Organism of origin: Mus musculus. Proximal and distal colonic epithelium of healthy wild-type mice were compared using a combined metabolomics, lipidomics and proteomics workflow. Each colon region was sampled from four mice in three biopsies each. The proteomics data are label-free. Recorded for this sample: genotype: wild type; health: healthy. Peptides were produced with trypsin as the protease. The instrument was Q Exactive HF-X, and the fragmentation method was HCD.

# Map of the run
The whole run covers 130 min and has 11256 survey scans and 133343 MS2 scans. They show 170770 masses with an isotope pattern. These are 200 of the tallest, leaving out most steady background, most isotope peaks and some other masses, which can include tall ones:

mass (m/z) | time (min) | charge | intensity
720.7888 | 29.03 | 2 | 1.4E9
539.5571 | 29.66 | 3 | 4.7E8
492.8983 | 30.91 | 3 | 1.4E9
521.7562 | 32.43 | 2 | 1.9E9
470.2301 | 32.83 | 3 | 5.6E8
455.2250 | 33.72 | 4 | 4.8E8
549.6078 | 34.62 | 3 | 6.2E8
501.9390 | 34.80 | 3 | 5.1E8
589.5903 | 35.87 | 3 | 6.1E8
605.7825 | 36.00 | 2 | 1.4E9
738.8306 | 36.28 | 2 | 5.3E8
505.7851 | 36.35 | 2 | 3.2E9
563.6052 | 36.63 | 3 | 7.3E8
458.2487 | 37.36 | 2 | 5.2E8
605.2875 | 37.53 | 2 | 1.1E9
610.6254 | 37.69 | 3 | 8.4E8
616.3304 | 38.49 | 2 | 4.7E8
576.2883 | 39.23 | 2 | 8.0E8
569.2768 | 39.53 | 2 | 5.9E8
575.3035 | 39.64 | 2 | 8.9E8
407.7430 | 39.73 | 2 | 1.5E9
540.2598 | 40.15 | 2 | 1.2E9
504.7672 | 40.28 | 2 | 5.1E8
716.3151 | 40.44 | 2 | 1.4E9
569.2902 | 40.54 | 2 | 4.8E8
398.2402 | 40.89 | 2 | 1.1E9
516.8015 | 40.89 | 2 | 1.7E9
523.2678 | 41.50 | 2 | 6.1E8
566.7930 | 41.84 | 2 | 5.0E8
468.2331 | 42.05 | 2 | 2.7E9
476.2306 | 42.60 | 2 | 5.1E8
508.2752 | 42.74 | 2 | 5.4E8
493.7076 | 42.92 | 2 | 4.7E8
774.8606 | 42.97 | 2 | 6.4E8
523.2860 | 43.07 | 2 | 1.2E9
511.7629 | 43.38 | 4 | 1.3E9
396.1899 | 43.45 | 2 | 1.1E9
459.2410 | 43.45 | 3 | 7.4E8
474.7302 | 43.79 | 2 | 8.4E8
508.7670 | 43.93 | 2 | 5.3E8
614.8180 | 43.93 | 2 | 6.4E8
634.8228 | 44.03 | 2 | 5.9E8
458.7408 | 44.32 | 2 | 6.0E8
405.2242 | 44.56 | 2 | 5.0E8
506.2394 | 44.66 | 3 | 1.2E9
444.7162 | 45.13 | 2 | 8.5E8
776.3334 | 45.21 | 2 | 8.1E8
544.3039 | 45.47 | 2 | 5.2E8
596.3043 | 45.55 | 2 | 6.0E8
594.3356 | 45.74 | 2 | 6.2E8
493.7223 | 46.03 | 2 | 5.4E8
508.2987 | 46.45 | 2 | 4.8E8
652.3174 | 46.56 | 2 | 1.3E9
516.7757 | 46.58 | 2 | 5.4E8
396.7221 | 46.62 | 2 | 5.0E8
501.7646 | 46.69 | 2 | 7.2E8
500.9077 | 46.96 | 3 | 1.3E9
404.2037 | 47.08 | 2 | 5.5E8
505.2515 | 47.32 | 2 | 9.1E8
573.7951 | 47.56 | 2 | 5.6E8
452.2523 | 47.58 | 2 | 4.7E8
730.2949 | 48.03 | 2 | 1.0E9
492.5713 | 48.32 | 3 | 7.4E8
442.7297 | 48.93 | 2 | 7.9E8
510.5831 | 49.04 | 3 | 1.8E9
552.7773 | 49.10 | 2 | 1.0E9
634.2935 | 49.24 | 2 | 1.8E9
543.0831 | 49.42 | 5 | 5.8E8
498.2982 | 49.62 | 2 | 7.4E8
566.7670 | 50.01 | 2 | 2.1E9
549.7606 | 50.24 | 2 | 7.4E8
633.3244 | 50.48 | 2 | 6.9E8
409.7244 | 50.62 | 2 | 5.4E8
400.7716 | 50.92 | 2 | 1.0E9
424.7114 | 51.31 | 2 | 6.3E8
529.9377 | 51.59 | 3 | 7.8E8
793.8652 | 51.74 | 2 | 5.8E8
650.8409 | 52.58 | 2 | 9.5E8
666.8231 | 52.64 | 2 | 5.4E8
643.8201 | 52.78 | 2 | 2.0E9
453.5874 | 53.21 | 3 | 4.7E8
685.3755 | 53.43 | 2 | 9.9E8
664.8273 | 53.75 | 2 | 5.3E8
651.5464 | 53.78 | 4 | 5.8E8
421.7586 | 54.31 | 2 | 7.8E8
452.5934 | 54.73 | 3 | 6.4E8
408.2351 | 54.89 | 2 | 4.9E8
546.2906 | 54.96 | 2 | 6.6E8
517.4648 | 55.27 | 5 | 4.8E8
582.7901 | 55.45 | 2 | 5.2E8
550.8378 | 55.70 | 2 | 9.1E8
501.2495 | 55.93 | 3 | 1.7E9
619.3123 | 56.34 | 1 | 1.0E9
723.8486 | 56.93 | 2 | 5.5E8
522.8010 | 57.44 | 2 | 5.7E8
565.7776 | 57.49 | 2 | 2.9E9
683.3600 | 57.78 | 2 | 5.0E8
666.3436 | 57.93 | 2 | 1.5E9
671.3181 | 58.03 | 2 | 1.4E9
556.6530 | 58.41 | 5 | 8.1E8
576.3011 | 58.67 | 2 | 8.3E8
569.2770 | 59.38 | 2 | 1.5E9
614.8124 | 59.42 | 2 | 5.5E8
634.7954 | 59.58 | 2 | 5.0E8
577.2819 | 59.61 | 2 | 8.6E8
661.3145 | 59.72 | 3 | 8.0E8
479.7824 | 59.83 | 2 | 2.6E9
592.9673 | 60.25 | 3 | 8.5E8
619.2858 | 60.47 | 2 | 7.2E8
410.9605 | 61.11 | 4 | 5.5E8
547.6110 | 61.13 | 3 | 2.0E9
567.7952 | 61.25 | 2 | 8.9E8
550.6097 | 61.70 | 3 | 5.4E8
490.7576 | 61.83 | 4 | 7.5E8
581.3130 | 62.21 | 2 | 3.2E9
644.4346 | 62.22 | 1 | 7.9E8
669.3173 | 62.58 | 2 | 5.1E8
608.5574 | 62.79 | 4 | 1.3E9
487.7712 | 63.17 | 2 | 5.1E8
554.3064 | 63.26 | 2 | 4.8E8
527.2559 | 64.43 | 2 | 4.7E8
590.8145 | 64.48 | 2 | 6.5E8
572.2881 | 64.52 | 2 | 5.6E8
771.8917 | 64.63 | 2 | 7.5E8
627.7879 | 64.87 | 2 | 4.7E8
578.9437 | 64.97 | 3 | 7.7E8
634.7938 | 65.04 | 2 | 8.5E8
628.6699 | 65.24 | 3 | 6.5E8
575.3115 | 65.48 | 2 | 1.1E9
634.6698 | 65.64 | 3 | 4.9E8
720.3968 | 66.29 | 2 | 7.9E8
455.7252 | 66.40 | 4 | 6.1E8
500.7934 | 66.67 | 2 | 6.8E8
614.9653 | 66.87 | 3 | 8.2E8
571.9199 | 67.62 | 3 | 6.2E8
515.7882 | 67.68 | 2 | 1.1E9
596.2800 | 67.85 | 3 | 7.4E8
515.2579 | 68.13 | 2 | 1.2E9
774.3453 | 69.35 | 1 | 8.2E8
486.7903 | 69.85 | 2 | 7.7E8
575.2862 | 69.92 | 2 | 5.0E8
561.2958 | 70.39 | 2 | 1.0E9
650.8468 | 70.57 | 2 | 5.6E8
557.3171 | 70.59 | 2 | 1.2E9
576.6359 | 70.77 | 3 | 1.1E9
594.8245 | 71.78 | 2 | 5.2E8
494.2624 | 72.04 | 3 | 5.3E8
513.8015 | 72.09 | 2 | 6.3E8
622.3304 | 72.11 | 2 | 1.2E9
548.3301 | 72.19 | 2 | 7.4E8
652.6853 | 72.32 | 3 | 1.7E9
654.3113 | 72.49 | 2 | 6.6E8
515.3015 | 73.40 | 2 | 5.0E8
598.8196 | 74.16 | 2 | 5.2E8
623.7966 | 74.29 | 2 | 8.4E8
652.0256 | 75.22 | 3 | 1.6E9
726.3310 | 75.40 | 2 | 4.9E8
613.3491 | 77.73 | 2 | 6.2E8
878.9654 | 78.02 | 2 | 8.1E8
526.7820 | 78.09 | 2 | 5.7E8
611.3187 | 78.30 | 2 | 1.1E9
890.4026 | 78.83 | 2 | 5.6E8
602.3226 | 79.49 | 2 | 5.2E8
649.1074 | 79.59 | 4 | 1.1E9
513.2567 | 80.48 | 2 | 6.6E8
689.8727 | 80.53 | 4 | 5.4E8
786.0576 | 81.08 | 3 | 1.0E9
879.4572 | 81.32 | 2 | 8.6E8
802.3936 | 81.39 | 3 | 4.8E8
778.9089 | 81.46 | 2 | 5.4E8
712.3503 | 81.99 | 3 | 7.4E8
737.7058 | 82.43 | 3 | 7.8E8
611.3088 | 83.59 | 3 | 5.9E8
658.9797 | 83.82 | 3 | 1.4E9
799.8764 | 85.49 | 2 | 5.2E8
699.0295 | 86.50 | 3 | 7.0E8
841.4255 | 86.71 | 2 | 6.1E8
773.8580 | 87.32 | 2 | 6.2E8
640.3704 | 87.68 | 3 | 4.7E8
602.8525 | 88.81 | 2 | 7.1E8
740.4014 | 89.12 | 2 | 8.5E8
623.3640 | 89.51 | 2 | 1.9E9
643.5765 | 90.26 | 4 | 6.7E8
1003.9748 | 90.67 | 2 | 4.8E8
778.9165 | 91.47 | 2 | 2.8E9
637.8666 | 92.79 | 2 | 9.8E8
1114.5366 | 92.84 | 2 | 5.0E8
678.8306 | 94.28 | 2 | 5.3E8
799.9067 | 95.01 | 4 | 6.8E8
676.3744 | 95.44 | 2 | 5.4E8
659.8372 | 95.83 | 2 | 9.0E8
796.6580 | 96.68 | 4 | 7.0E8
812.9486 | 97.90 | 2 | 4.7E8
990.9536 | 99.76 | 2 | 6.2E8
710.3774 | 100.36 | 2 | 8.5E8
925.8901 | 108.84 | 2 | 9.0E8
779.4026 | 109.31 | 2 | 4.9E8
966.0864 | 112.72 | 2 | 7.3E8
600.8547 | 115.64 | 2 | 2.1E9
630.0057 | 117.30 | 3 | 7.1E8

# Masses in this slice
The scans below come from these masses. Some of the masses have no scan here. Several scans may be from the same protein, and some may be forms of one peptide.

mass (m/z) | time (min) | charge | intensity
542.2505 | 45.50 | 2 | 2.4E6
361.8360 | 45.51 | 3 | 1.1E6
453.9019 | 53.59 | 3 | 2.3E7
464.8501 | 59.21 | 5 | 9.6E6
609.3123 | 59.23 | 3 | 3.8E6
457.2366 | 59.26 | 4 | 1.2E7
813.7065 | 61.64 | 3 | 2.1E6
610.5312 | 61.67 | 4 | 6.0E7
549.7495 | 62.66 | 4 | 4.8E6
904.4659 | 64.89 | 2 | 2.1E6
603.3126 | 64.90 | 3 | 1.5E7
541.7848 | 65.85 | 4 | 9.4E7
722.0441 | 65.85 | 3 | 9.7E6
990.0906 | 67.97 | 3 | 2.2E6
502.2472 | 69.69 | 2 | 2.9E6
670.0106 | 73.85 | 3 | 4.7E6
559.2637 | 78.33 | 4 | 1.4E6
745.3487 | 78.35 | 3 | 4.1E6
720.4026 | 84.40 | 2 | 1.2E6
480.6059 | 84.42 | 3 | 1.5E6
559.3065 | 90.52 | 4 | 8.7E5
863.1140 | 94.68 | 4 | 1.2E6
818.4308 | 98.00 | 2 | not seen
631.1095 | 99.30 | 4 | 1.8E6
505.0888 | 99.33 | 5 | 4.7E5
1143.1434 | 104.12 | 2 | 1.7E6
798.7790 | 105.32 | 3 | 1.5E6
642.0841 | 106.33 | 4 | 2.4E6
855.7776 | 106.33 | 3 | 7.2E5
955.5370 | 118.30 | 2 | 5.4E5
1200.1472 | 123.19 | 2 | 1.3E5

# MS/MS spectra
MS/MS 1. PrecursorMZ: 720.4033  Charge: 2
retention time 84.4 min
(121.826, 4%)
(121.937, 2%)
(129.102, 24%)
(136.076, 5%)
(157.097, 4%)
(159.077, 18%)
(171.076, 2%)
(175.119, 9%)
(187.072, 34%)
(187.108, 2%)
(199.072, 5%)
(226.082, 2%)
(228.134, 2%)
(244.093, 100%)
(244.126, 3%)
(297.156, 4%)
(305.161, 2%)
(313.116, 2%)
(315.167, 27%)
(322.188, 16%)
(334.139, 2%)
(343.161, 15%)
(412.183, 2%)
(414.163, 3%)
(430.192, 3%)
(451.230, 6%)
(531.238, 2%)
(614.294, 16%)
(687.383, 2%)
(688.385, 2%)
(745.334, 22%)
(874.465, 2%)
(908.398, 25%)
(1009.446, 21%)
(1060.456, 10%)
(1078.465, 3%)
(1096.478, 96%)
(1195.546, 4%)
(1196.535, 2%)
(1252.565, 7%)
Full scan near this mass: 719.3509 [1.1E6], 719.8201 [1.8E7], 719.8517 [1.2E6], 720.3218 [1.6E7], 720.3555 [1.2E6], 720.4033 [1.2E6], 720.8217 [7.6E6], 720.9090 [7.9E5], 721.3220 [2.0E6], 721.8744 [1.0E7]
Fragment annotation:
| m/z | ion |
|---|---|
| 175.119 | y1+ |
| 244.093 | b2+ |
| 226.082 | b2-H2O+ |
Top candidate: NEFTITHVLIPR - uncertain; alternatively ASGVDRVPELQIR - outside chance
The evidence is split between these peptides.
Likely also present: DAGVSTYMYEFR (2+, m/z 719.82): b2+ 187.072, y2+ 322.188, b4+ 343.161, b5+ 430.192, y3+ 451.230, b6+ 531.238, y4+ 614.294, y5+ 745.334, y6+ 908.398, y7+ 1009.446, y8+ 1096.478, y9+ 1195.546, y10+ 1252.565

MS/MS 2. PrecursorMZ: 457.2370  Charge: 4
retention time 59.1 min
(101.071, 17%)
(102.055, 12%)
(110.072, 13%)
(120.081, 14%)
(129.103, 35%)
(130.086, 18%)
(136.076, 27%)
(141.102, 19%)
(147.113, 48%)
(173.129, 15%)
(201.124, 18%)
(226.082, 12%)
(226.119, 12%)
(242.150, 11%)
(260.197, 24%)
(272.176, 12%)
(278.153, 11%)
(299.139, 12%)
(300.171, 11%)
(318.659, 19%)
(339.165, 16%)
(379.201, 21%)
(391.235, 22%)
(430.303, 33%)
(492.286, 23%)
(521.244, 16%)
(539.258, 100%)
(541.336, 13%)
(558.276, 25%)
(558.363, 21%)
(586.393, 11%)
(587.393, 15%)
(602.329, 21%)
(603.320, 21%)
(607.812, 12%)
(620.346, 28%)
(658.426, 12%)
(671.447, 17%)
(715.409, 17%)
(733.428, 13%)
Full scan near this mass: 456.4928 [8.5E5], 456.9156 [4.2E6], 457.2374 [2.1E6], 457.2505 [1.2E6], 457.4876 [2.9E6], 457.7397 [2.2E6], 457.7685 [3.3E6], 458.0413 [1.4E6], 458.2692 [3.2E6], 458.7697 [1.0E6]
Fragment annotation:
| m/z | ion |
|---|---|
| 147.113 | y1+ |
| 391.235 | y3+ |
| 558.276 | y10++ |
| 607.812 | y11++ |
| 300.171 | b2+ |
| 129.103 | y1-H2O+ |
| 130.086 | y1-NH3+ |
| 272.176 | a2+ |
| 101.071 | imm(Q) |
| 102.055 | imm(E) |
| 110.072 | imm(H) |
| 120.081 | imm(F) |
Top candidate: LWSPQVSEDGKAHPFK - probable
Likely also present: IHSSGGPLQITMK (3+, m/z 456.92): y2+ 278.153, y3+ 379.201, y4+ 492.286, b6+ 539.258, y5+ 620.346, y6+ 733.428

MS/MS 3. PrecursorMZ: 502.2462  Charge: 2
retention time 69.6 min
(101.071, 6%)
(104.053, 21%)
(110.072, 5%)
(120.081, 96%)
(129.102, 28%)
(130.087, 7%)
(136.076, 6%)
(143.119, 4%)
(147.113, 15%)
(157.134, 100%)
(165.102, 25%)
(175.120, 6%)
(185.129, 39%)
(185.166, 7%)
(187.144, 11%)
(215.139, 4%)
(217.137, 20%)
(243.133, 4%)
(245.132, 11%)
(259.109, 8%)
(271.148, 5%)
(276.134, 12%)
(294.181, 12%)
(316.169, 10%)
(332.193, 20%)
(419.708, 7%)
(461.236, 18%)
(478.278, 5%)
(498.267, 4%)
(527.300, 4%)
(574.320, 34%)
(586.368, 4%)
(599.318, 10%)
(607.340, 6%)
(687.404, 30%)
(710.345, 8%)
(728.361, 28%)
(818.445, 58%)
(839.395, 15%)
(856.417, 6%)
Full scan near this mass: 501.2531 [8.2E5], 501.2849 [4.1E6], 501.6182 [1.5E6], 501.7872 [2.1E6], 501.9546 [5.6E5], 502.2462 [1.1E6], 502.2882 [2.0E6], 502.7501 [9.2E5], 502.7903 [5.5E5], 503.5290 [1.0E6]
Fragment annotation:
| m/z | ion |
|---|---|
| 147.113 | y1+ |
| 294.181 | y2+ |
| 498.267 | y4+ |
| 599.318 | y5+ |
| 728.361 | y6+ |
| 856.417 | y7+ |
| 276.134 | b2+ |
| 129.102 | y1-H2O+ |
| 130.087 | y1-NH3+ |
| 710.345 | y6-H2O+ |
| 839.395 | y7-NH3+ |
| 419.708 | y7-H2O++ |
| 259.109 | b2-NH3+ |
| 101.071 | imm(Q) |
| 120.081 | imm(F) |
Top candidate: FQETGFFK - secure

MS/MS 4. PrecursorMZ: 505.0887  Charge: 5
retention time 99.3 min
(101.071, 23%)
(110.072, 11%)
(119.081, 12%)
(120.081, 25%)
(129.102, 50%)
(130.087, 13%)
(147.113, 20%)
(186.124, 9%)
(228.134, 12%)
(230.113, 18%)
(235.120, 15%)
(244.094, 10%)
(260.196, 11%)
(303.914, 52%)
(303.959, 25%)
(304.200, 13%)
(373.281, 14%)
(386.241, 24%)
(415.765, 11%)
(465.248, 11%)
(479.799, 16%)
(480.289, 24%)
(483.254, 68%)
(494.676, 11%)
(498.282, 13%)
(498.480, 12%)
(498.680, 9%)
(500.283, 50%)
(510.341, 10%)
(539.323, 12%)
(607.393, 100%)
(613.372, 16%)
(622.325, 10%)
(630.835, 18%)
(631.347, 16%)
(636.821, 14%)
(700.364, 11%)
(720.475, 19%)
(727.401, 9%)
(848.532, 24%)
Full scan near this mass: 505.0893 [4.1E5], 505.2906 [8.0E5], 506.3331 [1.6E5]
Fragment annotation:
| m/z | ion |
|---|---|
| 147.113 | y1+ |
| 260.196 | y2+ |
| 373.281 | y3+ |
| 510.341 | y4+ |
| 607.393 | y5+ |
| 304.200 | y5++ |
| 720.475 | y6+ |
| 848.532 | y7+ |
| 539.323 | y9++ |
| 186.124 | b2+ |
| 386.241 | b4+ |
| 500.283 | b5+ |
| 613.372 | b6+ |
| 727.401 | b7+ |
| 630.835 | b11++ |
| 129.102 | y1-H2O+ |
| 130.087 | y1-NH3+ |
| 480.289 | y8-NH3++ |
| 483.254 | b5-NH3+ |
| 622.325 | b11-NH3++ |
| 228.134 | internal-LN |
| 230.113 | internal-TQ |
| 235.120 | internal-PH |
| 244.094 | internal-NE |
| 101.071 | imm(Q) |
| 110.072 | imm(H) |
| 120.081 | imm(F) |
Top candidate: KGSLNINEFKELATQQLPHLLK - secure

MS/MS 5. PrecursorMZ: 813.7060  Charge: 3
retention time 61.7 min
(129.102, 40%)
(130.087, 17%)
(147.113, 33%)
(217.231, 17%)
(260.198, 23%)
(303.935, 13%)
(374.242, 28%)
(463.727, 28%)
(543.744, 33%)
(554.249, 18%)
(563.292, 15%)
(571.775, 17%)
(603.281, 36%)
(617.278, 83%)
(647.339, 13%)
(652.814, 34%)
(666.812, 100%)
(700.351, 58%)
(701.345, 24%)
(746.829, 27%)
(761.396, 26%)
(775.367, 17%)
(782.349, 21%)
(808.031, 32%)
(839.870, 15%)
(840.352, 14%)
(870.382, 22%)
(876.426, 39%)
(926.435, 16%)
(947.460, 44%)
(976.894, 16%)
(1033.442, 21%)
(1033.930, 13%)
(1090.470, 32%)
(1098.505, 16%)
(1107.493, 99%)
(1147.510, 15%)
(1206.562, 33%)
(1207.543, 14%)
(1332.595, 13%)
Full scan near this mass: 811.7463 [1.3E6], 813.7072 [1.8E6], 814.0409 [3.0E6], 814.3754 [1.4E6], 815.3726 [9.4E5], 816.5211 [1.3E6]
Fragment annotation:
| m/z | ion |
|---|---|
| 147.113 | y1+ |
| 260.198 | y2+ |
| 374.242 | y3+ |
| 761.396 | y6+ |
| 876.426 | y7+ |
| 947.460 | y8+ |
| 1107.493 | y9+ |
| 554.249 | y9++ |
| 1206.562 | y10+ |
| 870.382 | y14++ |
| 1098.505 | y17++ |
| 775.367 | y18+++ |
| 563.292 | b4+ |
| 700.351 | b5+ |
| 926.435 | b7+ |
| 463.727 | b7++ |
| 543.744 | b8++ |
| 617.278 | b9++ |
| 1332.595 | b10+ |
| 666.812 | b10++ |
| 746.829 | b11++ |
| 782.349 | b12++ |
| 839.870 | b13++ |
| 976.894 | b15++ |
| 1033.442 | b16++ |
| 1090.470 | b17++ |
| 129.102 | y1-H2O+ |
| 130.087 | y1-NH3+ |
| 808.031 | p-NH3+++ |
Top candidate: DKYRHPEC(+57.02)FVC(+57.02)ADC(+57.02)NLNLK - secure

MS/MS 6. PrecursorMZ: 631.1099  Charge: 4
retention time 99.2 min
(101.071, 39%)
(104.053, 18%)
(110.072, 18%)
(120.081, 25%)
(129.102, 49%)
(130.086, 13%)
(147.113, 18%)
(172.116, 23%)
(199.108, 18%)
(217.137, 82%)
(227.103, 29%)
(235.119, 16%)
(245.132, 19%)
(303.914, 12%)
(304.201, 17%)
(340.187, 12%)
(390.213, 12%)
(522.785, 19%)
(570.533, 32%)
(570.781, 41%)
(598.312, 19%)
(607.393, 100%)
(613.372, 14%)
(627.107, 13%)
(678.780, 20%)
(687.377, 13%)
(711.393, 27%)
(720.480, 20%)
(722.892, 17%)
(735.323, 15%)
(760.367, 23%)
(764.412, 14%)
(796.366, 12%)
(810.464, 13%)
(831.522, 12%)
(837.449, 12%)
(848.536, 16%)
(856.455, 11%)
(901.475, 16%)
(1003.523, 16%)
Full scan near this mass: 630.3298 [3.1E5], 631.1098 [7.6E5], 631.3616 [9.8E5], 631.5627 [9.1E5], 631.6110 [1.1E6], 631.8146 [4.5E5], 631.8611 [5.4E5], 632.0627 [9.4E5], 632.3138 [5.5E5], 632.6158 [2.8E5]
Same neutral mass as scan 4, in a different charge state and at about the same time. The peaks in common include that scan's b6+, y1+, y5+, y5++, y6+ and y7+.
Fragment annotation:
| m/z | ion |
|---|---|
| 147.113 | y1+ |
| 607.393 | y5+ |
| 304.201 | y5++ |
| 720.480 | y6+ |
| 848.536 | y7+ |
| 613.372 | b6+ |
| 856.455 | b8+ |
| 1003.523 | b9+ |
| 687.377 | b12++ |
| 722.892 | b13++ |
| 837.449 | b15++ |
| 901.475 | b16++ |
| 129.102 | y1-H2O+ |
| 130.086 | y1-NH3+ |
| 764.412 | b14-H2O++ |
| 101.071 | imm(Q) |
| 110.072 | imm(H) |
| 120.081 | imm(F) |
Top candidate: KGSLNINEFKELATQQLPHLLK - probable

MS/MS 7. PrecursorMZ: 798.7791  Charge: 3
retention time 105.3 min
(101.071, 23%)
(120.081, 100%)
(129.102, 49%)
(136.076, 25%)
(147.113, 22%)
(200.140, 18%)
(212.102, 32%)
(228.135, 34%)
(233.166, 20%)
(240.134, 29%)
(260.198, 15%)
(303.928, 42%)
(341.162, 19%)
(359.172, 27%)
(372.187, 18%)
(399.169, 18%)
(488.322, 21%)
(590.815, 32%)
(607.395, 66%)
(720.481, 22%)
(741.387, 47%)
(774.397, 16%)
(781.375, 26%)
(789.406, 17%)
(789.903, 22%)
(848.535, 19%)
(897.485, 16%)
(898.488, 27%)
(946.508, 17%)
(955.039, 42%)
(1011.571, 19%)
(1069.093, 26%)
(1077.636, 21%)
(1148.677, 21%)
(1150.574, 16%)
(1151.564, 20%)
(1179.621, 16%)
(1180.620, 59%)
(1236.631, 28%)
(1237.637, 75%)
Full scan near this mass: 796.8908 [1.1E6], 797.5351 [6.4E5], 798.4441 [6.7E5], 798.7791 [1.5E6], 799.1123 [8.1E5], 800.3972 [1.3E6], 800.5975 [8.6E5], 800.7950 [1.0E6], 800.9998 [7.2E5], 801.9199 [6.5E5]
Fragment annotation:
| m/z | ion |
|---|---|
| 147.113 | y1+ |
| 260.198 | y2+ |
| 607.395 | y5+ |
| 720.481 | y6+ |
| 848.535 | y7+ |
| 1077.636 | y9+ |
| 1148.677 | y10+ |
| 955.039 | y16++ |
| 1011.571 | y17++ |
| 372.187 | b4+ |
| 129.102 | y1-H2O+ |
| 946.508 | y16-NH3++ |
| 240.134 | b3-H2O+ |
| 101.071 | imm(Q) |
| 120.081 | imm(F) |
Top candidate: GSLNINEFKELATQQLPHLLK picked at isotope +1 - probable

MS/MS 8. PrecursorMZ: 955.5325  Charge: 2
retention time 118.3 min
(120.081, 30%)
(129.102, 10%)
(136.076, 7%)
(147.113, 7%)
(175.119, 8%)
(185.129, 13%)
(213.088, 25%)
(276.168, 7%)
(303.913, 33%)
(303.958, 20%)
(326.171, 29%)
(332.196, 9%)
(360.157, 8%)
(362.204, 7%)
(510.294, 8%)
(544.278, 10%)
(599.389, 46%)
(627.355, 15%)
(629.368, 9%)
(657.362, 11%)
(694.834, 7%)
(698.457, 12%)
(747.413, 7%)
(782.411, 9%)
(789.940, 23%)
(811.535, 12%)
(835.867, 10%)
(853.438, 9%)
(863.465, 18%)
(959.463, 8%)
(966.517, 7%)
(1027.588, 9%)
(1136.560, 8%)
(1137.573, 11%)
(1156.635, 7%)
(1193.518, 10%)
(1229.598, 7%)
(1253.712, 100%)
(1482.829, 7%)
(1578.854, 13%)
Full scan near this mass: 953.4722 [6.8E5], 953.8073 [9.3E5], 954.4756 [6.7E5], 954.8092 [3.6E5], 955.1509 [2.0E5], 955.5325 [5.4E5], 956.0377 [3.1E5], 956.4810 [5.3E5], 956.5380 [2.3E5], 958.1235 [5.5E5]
Fragment annotation:
| m/z | ion |
|---|---|
| 175.119 | y1+ |
| 276.168 | y2+ |
| 599.389 | y5+ |
| 698.457 | y6+ |
| 811.535 | y7+ |
| 1253.712 | y11+ |
| 627.355 | y11++ |
| 789.940 | y14++ |
| 863.465 | y15++ |
| 185.129 | b2+ |
| 332.196 | b3+ |
| 544.278 | b5+ |
| 657.362 | b6+ |
| 629.368 | a6+ |
| 213.088 | internal-PD |
| 326.171 | internal-PDL |
| 360.157 | internal-FPD |
| 120.081 | imm(F) |
Top candidate: LAFPDLPESELVPLITR - secure

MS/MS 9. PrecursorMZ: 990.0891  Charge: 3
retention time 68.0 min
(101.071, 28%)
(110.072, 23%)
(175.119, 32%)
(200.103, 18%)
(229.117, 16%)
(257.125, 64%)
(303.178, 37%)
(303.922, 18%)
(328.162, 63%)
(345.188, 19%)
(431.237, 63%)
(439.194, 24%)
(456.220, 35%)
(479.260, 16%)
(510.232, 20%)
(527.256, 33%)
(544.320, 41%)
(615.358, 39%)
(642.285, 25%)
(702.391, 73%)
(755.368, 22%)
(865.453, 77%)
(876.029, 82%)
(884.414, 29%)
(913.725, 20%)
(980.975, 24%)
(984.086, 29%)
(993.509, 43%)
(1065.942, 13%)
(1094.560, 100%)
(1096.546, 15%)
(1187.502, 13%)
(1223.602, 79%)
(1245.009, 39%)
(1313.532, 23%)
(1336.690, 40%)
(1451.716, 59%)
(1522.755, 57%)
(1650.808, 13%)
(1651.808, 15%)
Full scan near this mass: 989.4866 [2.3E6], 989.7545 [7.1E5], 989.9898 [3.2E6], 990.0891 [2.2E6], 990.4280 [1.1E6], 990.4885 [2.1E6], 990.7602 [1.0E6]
Fragment annotation: no assignments
Top candidate: not identified
Seems to contain ions of: AGQAQADLETQYSALQQR (2+, m/z 989.48): y1+ 175.119, b3+ 257.125, y2+ 303.178, b4+ 328.162, y3+ 431.237, b5+ 456.220, b6+ 527.256, y4+ 544.320, y5+ 615.358, b7+ 642.285, y6+ 702.391, b8+ 755.368, y7+ 865.453, b9+ 884.414, y8+ 993.509, y9+ 1094.560, y10+ 1223.602, y11+ 1336.690, y12+ 1451.716, y13+ 1522.755, y14+ 1650.808

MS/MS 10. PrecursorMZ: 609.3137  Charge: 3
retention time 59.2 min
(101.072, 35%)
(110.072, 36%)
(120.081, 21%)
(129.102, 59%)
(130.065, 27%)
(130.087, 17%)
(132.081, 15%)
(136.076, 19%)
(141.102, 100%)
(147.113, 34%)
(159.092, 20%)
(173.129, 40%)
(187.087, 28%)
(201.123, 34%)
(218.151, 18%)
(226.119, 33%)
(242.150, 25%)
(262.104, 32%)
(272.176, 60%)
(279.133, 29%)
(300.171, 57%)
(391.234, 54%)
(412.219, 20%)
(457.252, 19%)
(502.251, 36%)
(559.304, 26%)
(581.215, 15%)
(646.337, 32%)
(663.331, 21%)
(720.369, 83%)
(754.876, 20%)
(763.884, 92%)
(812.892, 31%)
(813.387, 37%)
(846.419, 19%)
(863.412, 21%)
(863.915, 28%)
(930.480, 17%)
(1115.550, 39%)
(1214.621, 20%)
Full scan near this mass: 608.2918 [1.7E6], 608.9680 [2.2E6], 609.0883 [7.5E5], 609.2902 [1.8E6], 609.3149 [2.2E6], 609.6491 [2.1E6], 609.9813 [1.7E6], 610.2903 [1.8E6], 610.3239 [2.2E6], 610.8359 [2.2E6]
Same neutral mass as scan 2, at another charge and at about the same time. Recurring here: scan 2's b2+, y1+ and y3+.
Fragment annotation:
| m/z | ion |
|---|---|
| 147.113 | y1+ |
| 391.234 | y3+ |
| 1115.550 | y10+ |
| 1214.621 | y11+ |
| 720.369 | y13++ |
| 763.884 | y14++ |
| 300.171 | b2+ |
| 129.102 | y1-H2O+ |
| 130.087 | y1-NH3+ |
| 663.331 | y12-NH3++ |
| 754.876 | y14-H2O++ |
| 272.176 | a2+ |
| 226.119 | internal-PQ |
| 412.219 | internal-SPQV |
| 101.072 | imm(Q) |
| 110.072 | imm(H) |
| 120.081 | imm(F) |
| 159.092 | imm(W) |
Top candidate: LWSPQVSEDGKAHPFK - probable

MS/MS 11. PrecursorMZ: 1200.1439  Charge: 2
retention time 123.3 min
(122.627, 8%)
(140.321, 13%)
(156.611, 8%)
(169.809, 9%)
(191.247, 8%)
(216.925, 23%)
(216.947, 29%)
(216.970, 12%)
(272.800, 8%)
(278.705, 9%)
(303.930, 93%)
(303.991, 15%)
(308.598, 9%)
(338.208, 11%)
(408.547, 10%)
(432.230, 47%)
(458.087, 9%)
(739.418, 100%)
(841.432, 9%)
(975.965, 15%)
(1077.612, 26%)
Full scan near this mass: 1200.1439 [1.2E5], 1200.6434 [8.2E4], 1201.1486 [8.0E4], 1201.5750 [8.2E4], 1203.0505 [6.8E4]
Fragment annotation:
| m/z | ion |
|---|---|
| 432.230 | y4+ |
| 739.418 | y7+ |
| 338.208 | b3+ |
| 1077.612 | b11+ |
Top candidate: (-17.03)-QILLGPNTGLSGGMPGALPPLPGKM - uncertain

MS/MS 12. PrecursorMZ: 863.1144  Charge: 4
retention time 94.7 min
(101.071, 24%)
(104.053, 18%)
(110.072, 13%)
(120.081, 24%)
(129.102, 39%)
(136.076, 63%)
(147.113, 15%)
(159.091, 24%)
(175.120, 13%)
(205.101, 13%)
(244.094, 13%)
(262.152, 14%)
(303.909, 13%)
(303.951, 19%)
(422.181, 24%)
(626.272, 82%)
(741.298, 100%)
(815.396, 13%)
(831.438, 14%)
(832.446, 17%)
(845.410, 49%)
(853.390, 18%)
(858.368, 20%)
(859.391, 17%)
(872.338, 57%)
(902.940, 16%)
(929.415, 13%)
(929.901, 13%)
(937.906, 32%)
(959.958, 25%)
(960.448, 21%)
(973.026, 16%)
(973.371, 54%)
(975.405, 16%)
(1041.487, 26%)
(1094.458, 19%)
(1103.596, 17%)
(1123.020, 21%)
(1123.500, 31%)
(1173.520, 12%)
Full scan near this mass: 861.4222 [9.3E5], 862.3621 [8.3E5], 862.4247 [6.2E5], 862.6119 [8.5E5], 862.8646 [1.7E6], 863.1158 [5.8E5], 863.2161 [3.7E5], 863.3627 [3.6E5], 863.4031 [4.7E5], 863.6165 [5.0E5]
Fragment annotation:
| m/z | ion |
|---|---|
| 175.120 | y1+ |
| 262.152 | y2+ |
| 422.181 | y3+ |
| 626.272 | y5+ |
| 741.298 | y6+ |
| 872.338 | y7+ |
| 973.371 | y8+ |
| 815.396 | b7+ |
| 937.906 | b15++ |
| 1094.458 | b18++ |
| 1173.520 | b20++ |
| 244.094 | internal-NE |
| 101.071 | imm(Q) |
| 104.053 | imm(M) |
| 110.072 | imm(H) |
| 120.081 | imm(F) |
| 159.091 | imm(W) |
Top candidate: NTKNEDLWNSMMHIC(+57.02)PTDGTQTMDGFC(+57.02)SR picked at isotope +3 - favoured; alternatively NTKNEDLWNSMMHIC(+57.02)PTDGTQ(+0.98)TMDGFC(+57.02)SR picked at isotope +2 - outside chance
The 1 Da shift has two readings: isotope or deamidation.

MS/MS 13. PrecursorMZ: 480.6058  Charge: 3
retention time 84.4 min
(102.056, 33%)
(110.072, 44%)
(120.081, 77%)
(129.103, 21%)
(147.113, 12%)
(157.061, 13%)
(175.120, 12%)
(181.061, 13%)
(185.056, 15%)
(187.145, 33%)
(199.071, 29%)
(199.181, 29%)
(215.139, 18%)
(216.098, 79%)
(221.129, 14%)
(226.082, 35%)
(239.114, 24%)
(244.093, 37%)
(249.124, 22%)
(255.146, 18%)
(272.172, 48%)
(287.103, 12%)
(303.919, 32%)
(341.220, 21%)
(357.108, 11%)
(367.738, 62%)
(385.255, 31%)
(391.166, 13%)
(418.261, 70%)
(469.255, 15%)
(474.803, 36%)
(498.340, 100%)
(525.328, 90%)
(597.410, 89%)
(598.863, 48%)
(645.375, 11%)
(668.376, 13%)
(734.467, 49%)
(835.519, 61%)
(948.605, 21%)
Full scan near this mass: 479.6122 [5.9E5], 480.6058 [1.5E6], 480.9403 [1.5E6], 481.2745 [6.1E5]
Fragment annotation:
| m/z | ion |
|---|---|
| 175.120 | y1+ |
| 272.172 | y2+ |
| 385.255 | y3+ |
| 498.340 | y4+ |
| 597.410 | y5+ |
| 734.467 | y6+ |
| 367.738 | y6++ |
| 835.519 | y7+ |
| 418.261 | y7++ |
| 948.605 | y8+ |
| 474.803 | y8++ |
| 525.328 | y9++ |
| 598.863 | y10++ |
| 244.093 | b2+ |
| 391.166 | b3+ |
| 255.146 | y2-NH3+ |
| 226.082 | b2-H2O+ |
| 216.098 | a2+ |
| 187.145 | internal-TI-CO |
| 215.139 | internal-TI |
| 221.129 | internal-FT-CO |
| 239.114 | internal-TH |
| 249.124 | internal-FT |
| 102.056 | imm(E) |
| 110.072 | imm(H) |
| 120.081 | imm(F) |
Top candidate: NEFTITHVLIPR - secure

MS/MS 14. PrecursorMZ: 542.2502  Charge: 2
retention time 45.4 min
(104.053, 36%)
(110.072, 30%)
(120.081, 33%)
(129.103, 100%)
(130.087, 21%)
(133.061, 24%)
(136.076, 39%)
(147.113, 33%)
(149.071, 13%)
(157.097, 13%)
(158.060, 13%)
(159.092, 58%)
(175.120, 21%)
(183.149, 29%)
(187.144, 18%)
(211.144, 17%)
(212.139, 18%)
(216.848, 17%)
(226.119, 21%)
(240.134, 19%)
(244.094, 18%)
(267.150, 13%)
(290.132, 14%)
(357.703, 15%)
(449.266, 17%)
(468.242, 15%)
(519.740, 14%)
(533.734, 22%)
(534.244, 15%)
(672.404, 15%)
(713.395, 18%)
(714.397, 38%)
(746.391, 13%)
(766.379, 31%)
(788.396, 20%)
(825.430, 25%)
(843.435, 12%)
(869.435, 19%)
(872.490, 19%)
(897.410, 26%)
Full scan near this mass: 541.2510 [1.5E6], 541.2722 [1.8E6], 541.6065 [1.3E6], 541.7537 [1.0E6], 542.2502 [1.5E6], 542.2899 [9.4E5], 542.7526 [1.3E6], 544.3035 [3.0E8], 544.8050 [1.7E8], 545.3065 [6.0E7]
Fragment annotation:
| m/z | ion |
|---|---|
| 147.113 | y1+ |
| 766.379 | y6+ |
| 897.410 | y7+ |
| 129.103 | y1-H2O+ |
| 130.087 | y1-NH3+ |
| 290.132 | a2+ |
| 533.734 | p-NH3++ |
| 104.053 | imm(M) |
| 120.081 | imm(F) |
| 159.092 | imm(W) |
Top candidate: WMDKNFDK - probable

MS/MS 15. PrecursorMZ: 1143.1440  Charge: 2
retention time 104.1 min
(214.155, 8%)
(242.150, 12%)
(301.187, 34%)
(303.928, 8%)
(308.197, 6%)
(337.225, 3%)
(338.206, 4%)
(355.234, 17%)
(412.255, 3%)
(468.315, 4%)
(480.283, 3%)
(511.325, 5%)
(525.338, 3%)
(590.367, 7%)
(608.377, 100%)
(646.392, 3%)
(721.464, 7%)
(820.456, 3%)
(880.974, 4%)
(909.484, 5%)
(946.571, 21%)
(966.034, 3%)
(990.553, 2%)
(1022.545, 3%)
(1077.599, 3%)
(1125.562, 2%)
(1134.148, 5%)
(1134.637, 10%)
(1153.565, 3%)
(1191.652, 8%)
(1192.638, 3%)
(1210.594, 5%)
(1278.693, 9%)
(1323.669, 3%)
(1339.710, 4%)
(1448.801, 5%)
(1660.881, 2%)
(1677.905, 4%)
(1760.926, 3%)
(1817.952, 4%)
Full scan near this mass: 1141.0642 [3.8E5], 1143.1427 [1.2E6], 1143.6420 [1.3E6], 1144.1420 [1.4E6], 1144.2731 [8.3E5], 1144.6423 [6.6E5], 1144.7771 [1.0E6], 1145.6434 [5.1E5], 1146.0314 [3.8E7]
Fragment annotation:
| m/z | ion |
|---|---|
| 301.187 | y3+ |
| 511.325 | y5+ |
| 608.377 | y6+ |
| 721.464 | y7+ |
| 946.571 | y10+ |
| 1077.599 | y11+ |
| 1134.637 | y12+ |
| 1191.652 | y13+ |
| 1278.693 | y14+ |
| 1448.801 | y16+ |
| 1760.926 | y19+ |
| 880.974 | y19++ |
| 1817.952 | y20+ |
| 909.484 | y20++ |
| 966.034 | y21++ |
| 242.150 | b2+ |
| 355.234 | b3+ |
| 468.315 | b4+ |
| 525.338 | b5+ |
| 1339.710 | b14+ |
| 1677.905 | b18+ |
| 337.225 | b3-H2O+ |
| 338.206 | b3-NH3+ |
| 820.456 | b8-NH3+ |
| 990.553 | b10-NH3+ |
| 1660.881 | b18-NH3+ |
| 214.155 | a2+ |
| 1134.148 | p-H2O++ |
| 308.197 | internal-LPP |
Top candidate: QILLGPNTGLSGGMPGALPPLPGK - secure

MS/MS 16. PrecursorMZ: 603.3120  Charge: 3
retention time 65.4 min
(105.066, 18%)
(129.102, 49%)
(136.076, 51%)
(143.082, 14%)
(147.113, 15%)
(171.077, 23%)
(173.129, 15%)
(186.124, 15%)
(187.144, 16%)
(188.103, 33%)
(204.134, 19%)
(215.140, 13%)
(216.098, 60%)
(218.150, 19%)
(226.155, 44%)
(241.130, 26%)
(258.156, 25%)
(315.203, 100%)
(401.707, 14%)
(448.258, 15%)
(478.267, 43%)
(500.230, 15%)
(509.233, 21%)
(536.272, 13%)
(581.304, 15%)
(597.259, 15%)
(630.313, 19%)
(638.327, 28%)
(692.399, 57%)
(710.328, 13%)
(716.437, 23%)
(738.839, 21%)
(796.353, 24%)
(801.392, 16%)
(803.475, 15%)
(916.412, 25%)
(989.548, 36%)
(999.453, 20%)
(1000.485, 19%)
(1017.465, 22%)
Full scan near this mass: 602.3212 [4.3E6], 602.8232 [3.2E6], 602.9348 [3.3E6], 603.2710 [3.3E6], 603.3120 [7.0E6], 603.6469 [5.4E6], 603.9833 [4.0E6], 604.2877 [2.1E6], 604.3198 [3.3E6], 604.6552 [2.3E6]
Fragment annotation:
| m/z | ion |
|---|---|
| 218.150 | y2+ |
| 315.203 | y3+ |
| 478.267 | y4+ |
| 692.399 | y6+ |
| 258.156 | b2+ |
| 581.304 | b5+ |
| 638.327 | b6+ |
| 801.392 | b7+ |
| 916.412 | b8+ |
| 1017.465 | b9+ |
| 509.233 | b9++ |
| 241.130 | b2-NH3+ |
| 999.453 | b9-H2O+ |
| 500.230 | b9-H2O++ |
| 187.144 | internal-TL-CO |
| 215.140 | internal-TL |
| 226.155 | internal-PK |
| 136.076 | imm(Y) |
Top candidate: TRPPEGYDTVTLYPKA - secure

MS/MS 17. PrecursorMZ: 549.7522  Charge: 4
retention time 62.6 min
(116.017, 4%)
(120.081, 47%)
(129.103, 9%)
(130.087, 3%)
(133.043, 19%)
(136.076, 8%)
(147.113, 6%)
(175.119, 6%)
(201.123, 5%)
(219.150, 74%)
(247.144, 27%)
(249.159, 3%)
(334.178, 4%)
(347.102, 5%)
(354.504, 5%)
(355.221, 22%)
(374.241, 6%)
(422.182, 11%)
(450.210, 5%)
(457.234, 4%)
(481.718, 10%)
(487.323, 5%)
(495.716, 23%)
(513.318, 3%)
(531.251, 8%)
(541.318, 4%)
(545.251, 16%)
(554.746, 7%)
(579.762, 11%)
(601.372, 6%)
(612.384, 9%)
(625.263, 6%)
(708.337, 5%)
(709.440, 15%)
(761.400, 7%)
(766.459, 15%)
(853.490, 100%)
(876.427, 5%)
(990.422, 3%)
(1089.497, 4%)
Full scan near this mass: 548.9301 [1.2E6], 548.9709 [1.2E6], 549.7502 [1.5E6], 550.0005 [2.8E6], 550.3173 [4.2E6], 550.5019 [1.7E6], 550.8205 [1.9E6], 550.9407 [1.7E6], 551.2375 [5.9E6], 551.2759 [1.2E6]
Relative to scan 5, the neutral mass is about 243.12 Da lighter. Shared peaks include scan 5's y1+, y3+, y6+ and y7+. Shifted by that mass, divided by the ion's charge: scan 5's b5+ to 457.234 (b3+ here), b8++ to 422.182 (b6++ here), b9++ to 495.716 (b7++ here), b10+ to 1089.497 (b8+ here), b10++ to 545.251 (b8++ here).
Fragment annotation:
| m/z | ion |
|---|---|
| 147.113 | y1+ |
| 374.241 | y3+ |
| 487.323 | y4+ |
| 601.372 | y5+ |
| 761.400 | y6+ |
| 876.427 | y7+ |
| 457.234 | b3+ |
| 422.182 | b6++ |
| 990.422 | b7+ |
| 495.716 | b7++ |
| 1089.497 | b8+ |
| 545.251 | b8++ |
| 625.263 | b9++ |
| 129.103 | y1-H2O+ |
| 130.087 | y1-NH3+ |
| 347.102 | internal-C(+57.02)AD |
| 120.081 | imm(F) |
| 133.043 | imm(C(cam)) |
| 136.076 | imm(Y) |
Top candidate: YRHPEC(+57.02)FVC(+57.02)ADC(+57.02)NLNLK - secure
Likely also present: FVSGPPQVIR (2+, m/z 550.32): y1+ 175.119, b2+ 247.144, b3+ 334.178, y5+ 612.384, y6+ 709.440, y7+ 766.459, y8+ 853.490

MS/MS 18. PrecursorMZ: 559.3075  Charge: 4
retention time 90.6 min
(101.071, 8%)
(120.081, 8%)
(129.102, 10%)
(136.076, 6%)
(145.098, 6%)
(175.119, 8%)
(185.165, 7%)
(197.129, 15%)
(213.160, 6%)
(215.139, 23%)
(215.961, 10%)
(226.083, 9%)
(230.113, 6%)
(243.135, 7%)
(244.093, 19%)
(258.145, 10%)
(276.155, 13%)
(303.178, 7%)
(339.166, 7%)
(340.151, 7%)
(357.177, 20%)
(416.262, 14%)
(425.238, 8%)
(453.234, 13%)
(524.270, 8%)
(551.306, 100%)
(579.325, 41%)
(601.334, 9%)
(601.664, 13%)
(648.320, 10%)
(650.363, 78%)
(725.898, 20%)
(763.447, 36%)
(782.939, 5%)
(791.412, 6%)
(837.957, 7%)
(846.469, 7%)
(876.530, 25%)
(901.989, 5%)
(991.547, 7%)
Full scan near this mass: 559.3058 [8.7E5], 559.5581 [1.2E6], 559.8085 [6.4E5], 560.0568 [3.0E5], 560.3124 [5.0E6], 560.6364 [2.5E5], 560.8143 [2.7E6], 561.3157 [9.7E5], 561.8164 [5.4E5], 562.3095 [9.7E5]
Fragment annotation:
| m/z | ion |
|---|---|
| 276.155 | y2+ |
| 648.320 | y6+ |
| 725.898 | y13++ |
| 846.469 | y15++ |
| 243.135 | b2+ |
| 129.102 | y1-H2O+ |
| 258.145 | y2-H2O+ |
| 837.957 | y15-NH3++ |
| 901.989 | y16-NH3++ |
| 215.139 | a2+ |
| 101.071 | imm(Q) |
Top candidate: ELATQQLPHLLKDVGSLDEK - probable

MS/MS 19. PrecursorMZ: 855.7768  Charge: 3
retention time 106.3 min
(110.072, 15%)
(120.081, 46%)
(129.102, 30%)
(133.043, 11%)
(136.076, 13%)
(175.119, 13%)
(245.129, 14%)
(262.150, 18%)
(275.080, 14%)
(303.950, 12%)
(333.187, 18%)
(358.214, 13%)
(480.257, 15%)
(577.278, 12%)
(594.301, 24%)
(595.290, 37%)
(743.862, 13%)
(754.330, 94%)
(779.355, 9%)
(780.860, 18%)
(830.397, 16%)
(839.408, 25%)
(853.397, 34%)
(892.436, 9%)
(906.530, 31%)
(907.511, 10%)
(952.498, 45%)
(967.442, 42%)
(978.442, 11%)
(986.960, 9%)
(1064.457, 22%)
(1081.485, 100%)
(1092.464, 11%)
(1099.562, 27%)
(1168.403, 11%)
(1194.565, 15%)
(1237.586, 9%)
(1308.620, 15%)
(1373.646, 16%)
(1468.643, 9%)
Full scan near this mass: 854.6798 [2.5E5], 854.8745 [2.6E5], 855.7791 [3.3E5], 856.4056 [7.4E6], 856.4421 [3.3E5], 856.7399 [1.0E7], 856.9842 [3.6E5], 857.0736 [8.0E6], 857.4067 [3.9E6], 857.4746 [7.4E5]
Fragment annotation:
| m/z | ion |
|---|---|
| 906.530 | y8+ |
| 577.278 | b5+ |
| 1237.586 | b11+ |
| 780.860 | b13++ |
| 830.397 | b14++ |
| 129.102 | y1-H2O+ |
| 110.072 | imm(H) |
| 120.081 | imm(F) |
| 136.076 | imm(Y) |
Top candidate: GSERFPETGYLWHVPLTFITSK - uncertain
Likely also present: KFSTMPFLFC(+57.02)NINNVC(+57.02)NFASR (3+, m/z 856.41): y1+ 175.119, y2+ 262.150, y3+ 333.187, y4+ 480.257, y5+ 594.301, b5+ 595.290, y6+ 754.330, b7+ 839.408, y7+ 853.397, b8+ 952.498, y8+ 967.442, y9+ 1081.485, b9+ 1099.562, y10+ 1194.565, y11+ 1308.620, b11+ 1373.646, y12+ 1468.643

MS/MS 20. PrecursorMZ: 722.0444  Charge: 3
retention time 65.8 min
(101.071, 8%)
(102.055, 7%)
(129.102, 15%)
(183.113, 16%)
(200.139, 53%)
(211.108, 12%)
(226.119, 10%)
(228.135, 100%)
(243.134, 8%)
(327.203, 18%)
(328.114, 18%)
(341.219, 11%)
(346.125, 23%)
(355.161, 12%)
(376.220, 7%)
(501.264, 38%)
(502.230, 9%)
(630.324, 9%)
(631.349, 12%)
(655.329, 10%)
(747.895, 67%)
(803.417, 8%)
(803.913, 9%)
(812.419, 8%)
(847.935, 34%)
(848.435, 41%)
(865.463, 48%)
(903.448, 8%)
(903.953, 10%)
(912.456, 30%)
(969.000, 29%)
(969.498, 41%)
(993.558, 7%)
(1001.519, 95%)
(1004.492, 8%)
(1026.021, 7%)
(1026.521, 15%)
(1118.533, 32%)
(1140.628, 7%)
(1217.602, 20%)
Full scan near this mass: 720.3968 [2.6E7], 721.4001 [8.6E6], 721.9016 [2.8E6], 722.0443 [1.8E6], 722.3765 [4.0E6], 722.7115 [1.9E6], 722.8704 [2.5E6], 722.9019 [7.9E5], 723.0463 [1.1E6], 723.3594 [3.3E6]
Fragment annotation:
| m/z | ion |
|---|---|
| 655.329 | y6+ |
| 865.463 | y8+ |
| 993.558 | y9+ |
| 1140.628 | y10+ |
| 747.895 | y13++ |
| 812.419 | y14++ |
| 847.935 | y15++ |
| 912.456 | y16++ |
| 969.000 | y17++ |
| 1026.021 | y18++ |
| 228.135 | b2+ |
| 341.219 | b3+ |
| 848.435 | y8-NH3+ |
| 803.417 | y14-H2O++ |
| 903.448 | y16-H2O++ |
| 211.108 | b2-NH3+ |
| 200.139 | a2+ |
| 226.119 | internal-PQ |
| 243.134 | internal-LE |
| 355.161 | internal-EPQ |
| 502.230 | internal-PQEF |
| 630.324 | internal-PQEFK |
| 101.071 | imm(Q) |
| 102.055 | imm(E) |
| 803.913 | y14-H2O++ 13C |
| 903.953 | y16-H2O++ 13C |
| 969.498 | y17++ 13C |
| 1026.521 | y18++ 13C |
Top candidate: INLEAEPQEFKPIGTAHNR - secure
Likely also present: NLVNDDDAIVAASK (2+, m/z 722.87): b3+ 327.203, y4+ 376.220, y10+ 1004.492, y11+ 1118.533, y12+ 1217.602

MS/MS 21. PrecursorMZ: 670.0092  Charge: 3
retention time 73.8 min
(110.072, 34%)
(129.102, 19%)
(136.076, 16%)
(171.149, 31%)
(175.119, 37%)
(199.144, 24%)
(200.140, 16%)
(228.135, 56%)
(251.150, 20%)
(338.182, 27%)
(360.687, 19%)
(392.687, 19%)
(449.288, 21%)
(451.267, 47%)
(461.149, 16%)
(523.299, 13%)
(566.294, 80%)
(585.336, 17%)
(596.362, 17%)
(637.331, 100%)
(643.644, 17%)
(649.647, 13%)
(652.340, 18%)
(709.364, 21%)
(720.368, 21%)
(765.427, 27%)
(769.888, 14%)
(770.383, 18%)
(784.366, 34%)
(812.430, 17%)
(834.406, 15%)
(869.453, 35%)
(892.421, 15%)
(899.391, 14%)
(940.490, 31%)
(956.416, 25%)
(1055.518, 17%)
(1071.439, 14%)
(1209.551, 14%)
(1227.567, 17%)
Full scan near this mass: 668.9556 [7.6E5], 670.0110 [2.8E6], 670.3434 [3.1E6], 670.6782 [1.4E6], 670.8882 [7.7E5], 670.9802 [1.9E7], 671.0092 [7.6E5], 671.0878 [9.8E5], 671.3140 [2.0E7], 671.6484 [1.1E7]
Relative to scan 20, this peptide measures about 156.11 Da lighter. Shared peaks include scan 20's b2+. Moved by the same mass, divided by the ion's charge: that scan's y8+ to 709.364 (y7+ here), y15++ to 769.888 (y14++ here), y16++ to 834.406 (y15++ here).
Fragment annotation:
| m/z | ion |
|---|---|
| 709.364 | y7+ |
| 769.888 | y14++ |
| 834.406 | y15++ |
| 228.135 | b2+ |
| 652.340 | b6-H2O+ |
| 200.140 | a2+ |
| 110.072 | imm(H) |
| 770.383 | y14++ 13C |
Top candidate: INLEAEPQEFKPIGTAHN - uncertain

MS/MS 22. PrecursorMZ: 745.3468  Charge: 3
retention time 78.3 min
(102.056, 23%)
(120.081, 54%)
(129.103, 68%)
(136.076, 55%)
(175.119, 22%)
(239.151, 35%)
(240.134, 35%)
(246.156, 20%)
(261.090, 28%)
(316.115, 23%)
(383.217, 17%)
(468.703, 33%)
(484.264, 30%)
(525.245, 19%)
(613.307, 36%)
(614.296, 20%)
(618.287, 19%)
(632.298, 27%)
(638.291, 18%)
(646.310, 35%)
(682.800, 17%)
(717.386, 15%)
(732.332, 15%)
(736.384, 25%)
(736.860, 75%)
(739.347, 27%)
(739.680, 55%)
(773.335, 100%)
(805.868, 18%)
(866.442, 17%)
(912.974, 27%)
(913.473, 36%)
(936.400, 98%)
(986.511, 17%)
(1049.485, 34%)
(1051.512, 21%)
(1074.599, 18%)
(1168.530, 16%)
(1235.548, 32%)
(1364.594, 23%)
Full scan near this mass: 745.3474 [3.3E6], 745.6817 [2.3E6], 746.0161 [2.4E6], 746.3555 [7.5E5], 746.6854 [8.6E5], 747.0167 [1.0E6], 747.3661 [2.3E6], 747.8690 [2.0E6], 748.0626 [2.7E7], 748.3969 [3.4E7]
Fragment annotation:
| m/z | ion |
|---|---|
| 175.119 | y1+ |
| 246.156 | y2+ |
| 383.217 | y3+ |
| 484.264 | y4+ |
| 613.307 | y5+ |
| 773.335 | y6+ |
| 936.400 | y7+ |
| 468.703 | y7++ |
| 1049.485 | y8+ |
| 525.245 | y8++ |
| 1235.548 | y10+ |
| 1364.594 | y11+ |
| 682.800 | y11++ |
| 732.332 | y12++ |
| 805.868 | y13++ |
| 239.151 | b2-H2O+ |
| 240.134 | b2-NH3+ |
| 1168.530 | b10-NH3+ |
| 739.347 | p-H2O+++ |
| 739.680 | p-NH3+++ |
| 316.115 | internal-EGE |
| 102.056 | imm(E) |
| 120.081 | imm(F) |
| 136.076 | imm(Y) |
Top candidate: QKGYFFVEGELYC(+57.02)ETHAR - secure

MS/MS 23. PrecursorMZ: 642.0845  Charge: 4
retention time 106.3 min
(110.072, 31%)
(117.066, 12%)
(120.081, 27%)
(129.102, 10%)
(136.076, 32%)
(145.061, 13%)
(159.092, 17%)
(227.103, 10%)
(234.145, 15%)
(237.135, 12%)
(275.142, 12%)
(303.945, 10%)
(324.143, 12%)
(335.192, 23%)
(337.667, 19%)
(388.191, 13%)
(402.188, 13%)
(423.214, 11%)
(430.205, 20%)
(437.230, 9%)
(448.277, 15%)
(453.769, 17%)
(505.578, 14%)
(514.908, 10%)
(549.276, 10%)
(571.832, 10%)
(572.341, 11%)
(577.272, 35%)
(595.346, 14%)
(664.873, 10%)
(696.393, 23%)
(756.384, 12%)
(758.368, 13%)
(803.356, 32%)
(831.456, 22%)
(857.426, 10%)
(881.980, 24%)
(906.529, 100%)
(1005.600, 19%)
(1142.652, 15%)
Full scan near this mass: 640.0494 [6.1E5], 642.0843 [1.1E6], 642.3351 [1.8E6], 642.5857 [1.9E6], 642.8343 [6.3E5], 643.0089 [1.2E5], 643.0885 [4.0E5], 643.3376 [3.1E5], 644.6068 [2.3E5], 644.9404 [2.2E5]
Fragment annotation:
| m/z | ion |
|---|---|
| 234.145 | y2+ |
| 335.192 | y3+ |
| 448.277 | y4+ |
| 595.346 | y5+ |
| 696.393 | y6+ |
| 906.529 | y8+ |
| 453.769 | y8++ |
| 1005.600 | y9+ |
| 1142.652 | y10+ |
| 571.832 | y10++ |
| 664.873 | y11++ |
| 831.456 | y14++ |
| 881.980 | y15++ |
| 145.061 | b2+ |
| 430.205 | b4+ |
| 577.272 | b5+ |
| 337.667 | b6++ |
| 402.188 | b7++ |
| 129.102 | y1-H2O+ |
| 159.092 | y3-H2O++ |
| 117.066 | a2+ |
| 549.276 | a5+ |
| 227.103 | internal-PE |
| 237.135 | internal-HV |
| 423.214 | internal-WHV |
| 437.230 | internal-LWH |
| 572.341 | internal-PLTFI |
| 110.072 | imm(H) |
| 120.081 | imm(F) |
| 136.076 | imm(Y) |
Top candidate: GSERFPETGYLWHVPLTFITSK - secure

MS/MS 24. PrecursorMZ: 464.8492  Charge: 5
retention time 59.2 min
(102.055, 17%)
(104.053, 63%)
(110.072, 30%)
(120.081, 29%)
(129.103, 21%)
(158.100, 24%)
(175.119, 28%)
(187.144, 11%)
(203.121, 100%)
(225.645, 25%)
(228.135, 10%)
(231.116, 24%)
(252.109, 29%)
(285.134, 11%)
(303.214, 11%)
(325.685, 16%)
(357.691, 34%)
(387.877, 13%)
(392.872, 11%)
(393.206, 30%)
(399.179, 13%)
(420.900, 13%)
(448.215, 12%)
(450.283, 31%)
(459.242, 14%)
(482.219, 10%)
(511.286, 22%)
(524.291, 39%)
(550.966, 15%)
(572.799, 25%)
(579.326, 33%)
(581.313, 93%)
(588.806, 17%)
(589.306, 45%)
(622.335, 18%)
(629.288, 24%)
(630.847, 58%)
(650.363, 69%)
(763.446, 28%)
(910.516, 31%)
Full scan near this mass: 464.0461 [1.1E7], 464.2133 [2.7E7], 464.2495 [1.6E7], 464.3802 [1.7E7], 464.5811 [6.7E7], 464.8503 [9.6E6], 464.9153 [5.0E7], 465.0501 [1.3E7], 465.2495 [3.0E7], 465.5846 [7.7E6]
Fragment annotation:
| m/z | ion |
|---|---|
| 175.119 | y1+ |
| 511.286 | y9++ |
| 550.966 | y14+++ |
| 228.135 | b2+ |
| 102.055 | imm(E) |
| 110.072 | imm(H) |
| 120.081 | imm(F) |
Top candidate: INLEAEPQEFKPIGTAHNRR - uncertain

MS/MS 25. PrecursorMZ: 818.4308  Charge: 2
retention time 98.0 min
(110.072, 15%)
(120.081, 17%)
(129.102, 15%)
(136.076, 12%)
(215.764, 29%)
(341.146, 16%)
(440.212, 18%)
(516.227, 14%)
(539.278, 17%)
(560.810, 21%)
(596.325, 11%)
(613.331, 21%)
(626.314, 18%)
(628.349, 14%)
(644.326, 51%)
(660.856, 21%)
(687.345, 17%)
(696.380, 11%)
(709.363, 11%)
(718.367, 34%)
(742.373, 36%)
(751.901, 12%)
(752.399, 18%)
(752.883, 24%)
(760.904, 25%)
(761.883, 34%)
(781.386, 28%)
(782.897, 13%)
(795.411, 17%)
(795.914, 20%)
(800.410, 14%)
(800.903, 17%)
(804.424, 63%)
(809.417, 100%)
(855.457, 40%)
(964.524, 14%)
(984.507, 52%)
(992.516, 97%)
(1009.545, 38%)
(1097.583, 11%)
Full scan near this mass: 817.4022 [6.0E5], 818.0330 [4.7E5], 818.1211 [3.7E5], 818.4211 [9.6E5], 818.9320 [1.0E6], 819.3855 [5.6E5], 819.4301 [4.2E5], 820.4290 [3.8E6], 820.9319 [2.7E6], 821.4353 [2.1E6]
Fragment annotation:
| m/z | ion |
|---|---|
| 984.507 | y9+ |
| 1097.583 | y10+ |
| 341.146 | b3+ |
| 440.212 | b4+ |
| 539.278 | b5+ |
| 809.417 | p-H2O++ |
| 120.081 | imm(F) |
Top candidate: PQN(+0.98)VVLPGPAPWGFR - outside chance

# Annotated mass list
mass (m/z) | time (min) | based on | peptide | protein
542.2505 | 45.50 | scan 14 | WMDKNFDK | Erap1
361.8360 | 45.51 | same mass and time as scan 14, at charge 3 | WMDKNFDK | Erap1
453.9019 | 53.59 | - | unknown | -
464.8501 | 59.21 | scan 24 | INLEAEPQEFKPIGTAHNRR (uncertain) | Pdlim3, if the peptide is right
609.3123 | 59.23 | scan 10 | LWSPQVSEDGKAHPFK | Pdlim3
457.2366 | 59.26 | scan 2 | LWSPQVSEDGKAHPFK | Pdlim3
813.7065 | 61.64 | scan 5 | DKYRHPEC(+57.02)FVC(+57.02)ADC(+57.02)NLNLK | Pdlim3
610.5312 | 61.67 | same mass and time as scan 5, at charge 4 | DKYRHPEC(+57.02)FVC(+57.02)ADC(+57.02)NLNLK | Pdlim3
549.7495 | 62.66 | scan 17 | YRHPEC(+57.02)FVC(+57.02)ADC(+57.02)NLNLK | Pdlim3
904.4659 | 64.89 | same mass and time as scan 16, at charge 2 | TRPPEGYDTVTLYPKA | Pdlim3
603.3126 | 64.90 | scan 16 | TRPPEGYDTVTLYPKA | Pdlim3
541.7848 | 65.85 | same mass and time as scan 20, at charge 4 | INLEAEPQEFKPIGTAHNR | Pdlim3
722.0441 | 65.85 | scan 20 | INLEAEPQEFKPIGTAHNR | Pdlim3
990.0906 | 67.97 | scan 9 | unknown | -
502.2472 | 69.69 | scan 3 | FQETGFFK | Stambp
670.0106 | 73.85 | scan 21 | INLEAEPQEFKPIGTAHN (uncertain) | Pdlim3, if the peptide is right
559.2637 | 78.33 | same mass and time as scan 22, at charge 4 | QKGYFFVEGELYC(+57.02)ETHAR | Pdlim3
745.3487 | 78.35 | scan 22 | QKGYFFVEGELYC(+57.02)ETHAR | Pdlim3
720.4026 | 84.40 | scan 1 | NEFTITHVLIPR (only a guess) | Stambp, if the peptide is right
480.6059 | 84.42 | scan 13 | NEFTITHVLIPR | Stambp
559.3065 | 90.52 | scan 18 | ELATQQLPHLLKDVGSLDEK | S100a13
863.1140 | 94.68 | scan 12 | NTKNEDLWNSMMHIC(+57.02)PTDGTQTMDGFC(+57.02)SR picked at isotope +3 (uncertain) | Erap1
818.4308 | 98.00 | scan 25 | PQN(+0.98)VVLPGPAPWGFR (only a guess) | Pdlim3, if the peptide is right
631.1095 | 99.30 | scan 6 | KGSLNINEFKELATQQLPHLLK | S100a13
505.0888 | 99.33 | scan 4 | KGSLNINEFKELATQQLPHLLK | S100a13
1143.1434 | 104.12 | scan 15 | QILLGPNTGLSGGMPGALPPLPGK | Tomm22
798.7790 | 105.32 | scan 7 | GSLNINEFKELATQQLPHLLK picked at isotope +1 | S100a13
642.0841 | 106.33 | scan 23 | GSERFPETGYLWHVPLTFITSK | Erap1
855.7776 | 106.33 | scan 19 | GSERFPETGYLWHVPLTFITSK (uncertain) | Erap1, if the peptide is right
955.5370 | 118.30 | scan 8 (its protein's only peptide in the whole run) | LAFPDLPESELVPLITR | Adap2 (rests on one peptide)
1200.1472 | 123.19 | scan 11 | (-17.03)-QILLGPNTGLSGGMPGALPPLPGKM (uncertain) | Tomm22, if the peptide is right

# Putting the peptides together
- Scans 2, 5, 10, 16, 17, 20 and 22: 6 peptides of PDZ and LIM domain protein 3 (Pdlim3, O70209). These scans cover residues 87-121, 262-298 and 301-316 of its 316 residues. Scans 21, 24 and 25 may belong here too.
- Scans 3 and 13: 2 peptides of STAM-binding protein (Stambp, Q9CQ26). These scans cover residues 292-303 and 371-378 of its 424 residues. Scan 1 may belong here too.
- Scans 4, 6, 7 and 18: 3 peptides of Protein S100-A13 (S100a13, P97352). These scans cover residues 30-59 of its 98 residues.
- Scans 12, 14 and 23: 3 peptides of Endoplasmic reticulum aminopeptidase 1 (Erap1, Q9EQH2). These scans cover residues 461-489, 541-562 and 910-917 of its 930 residues. Scan 19 may belong here too.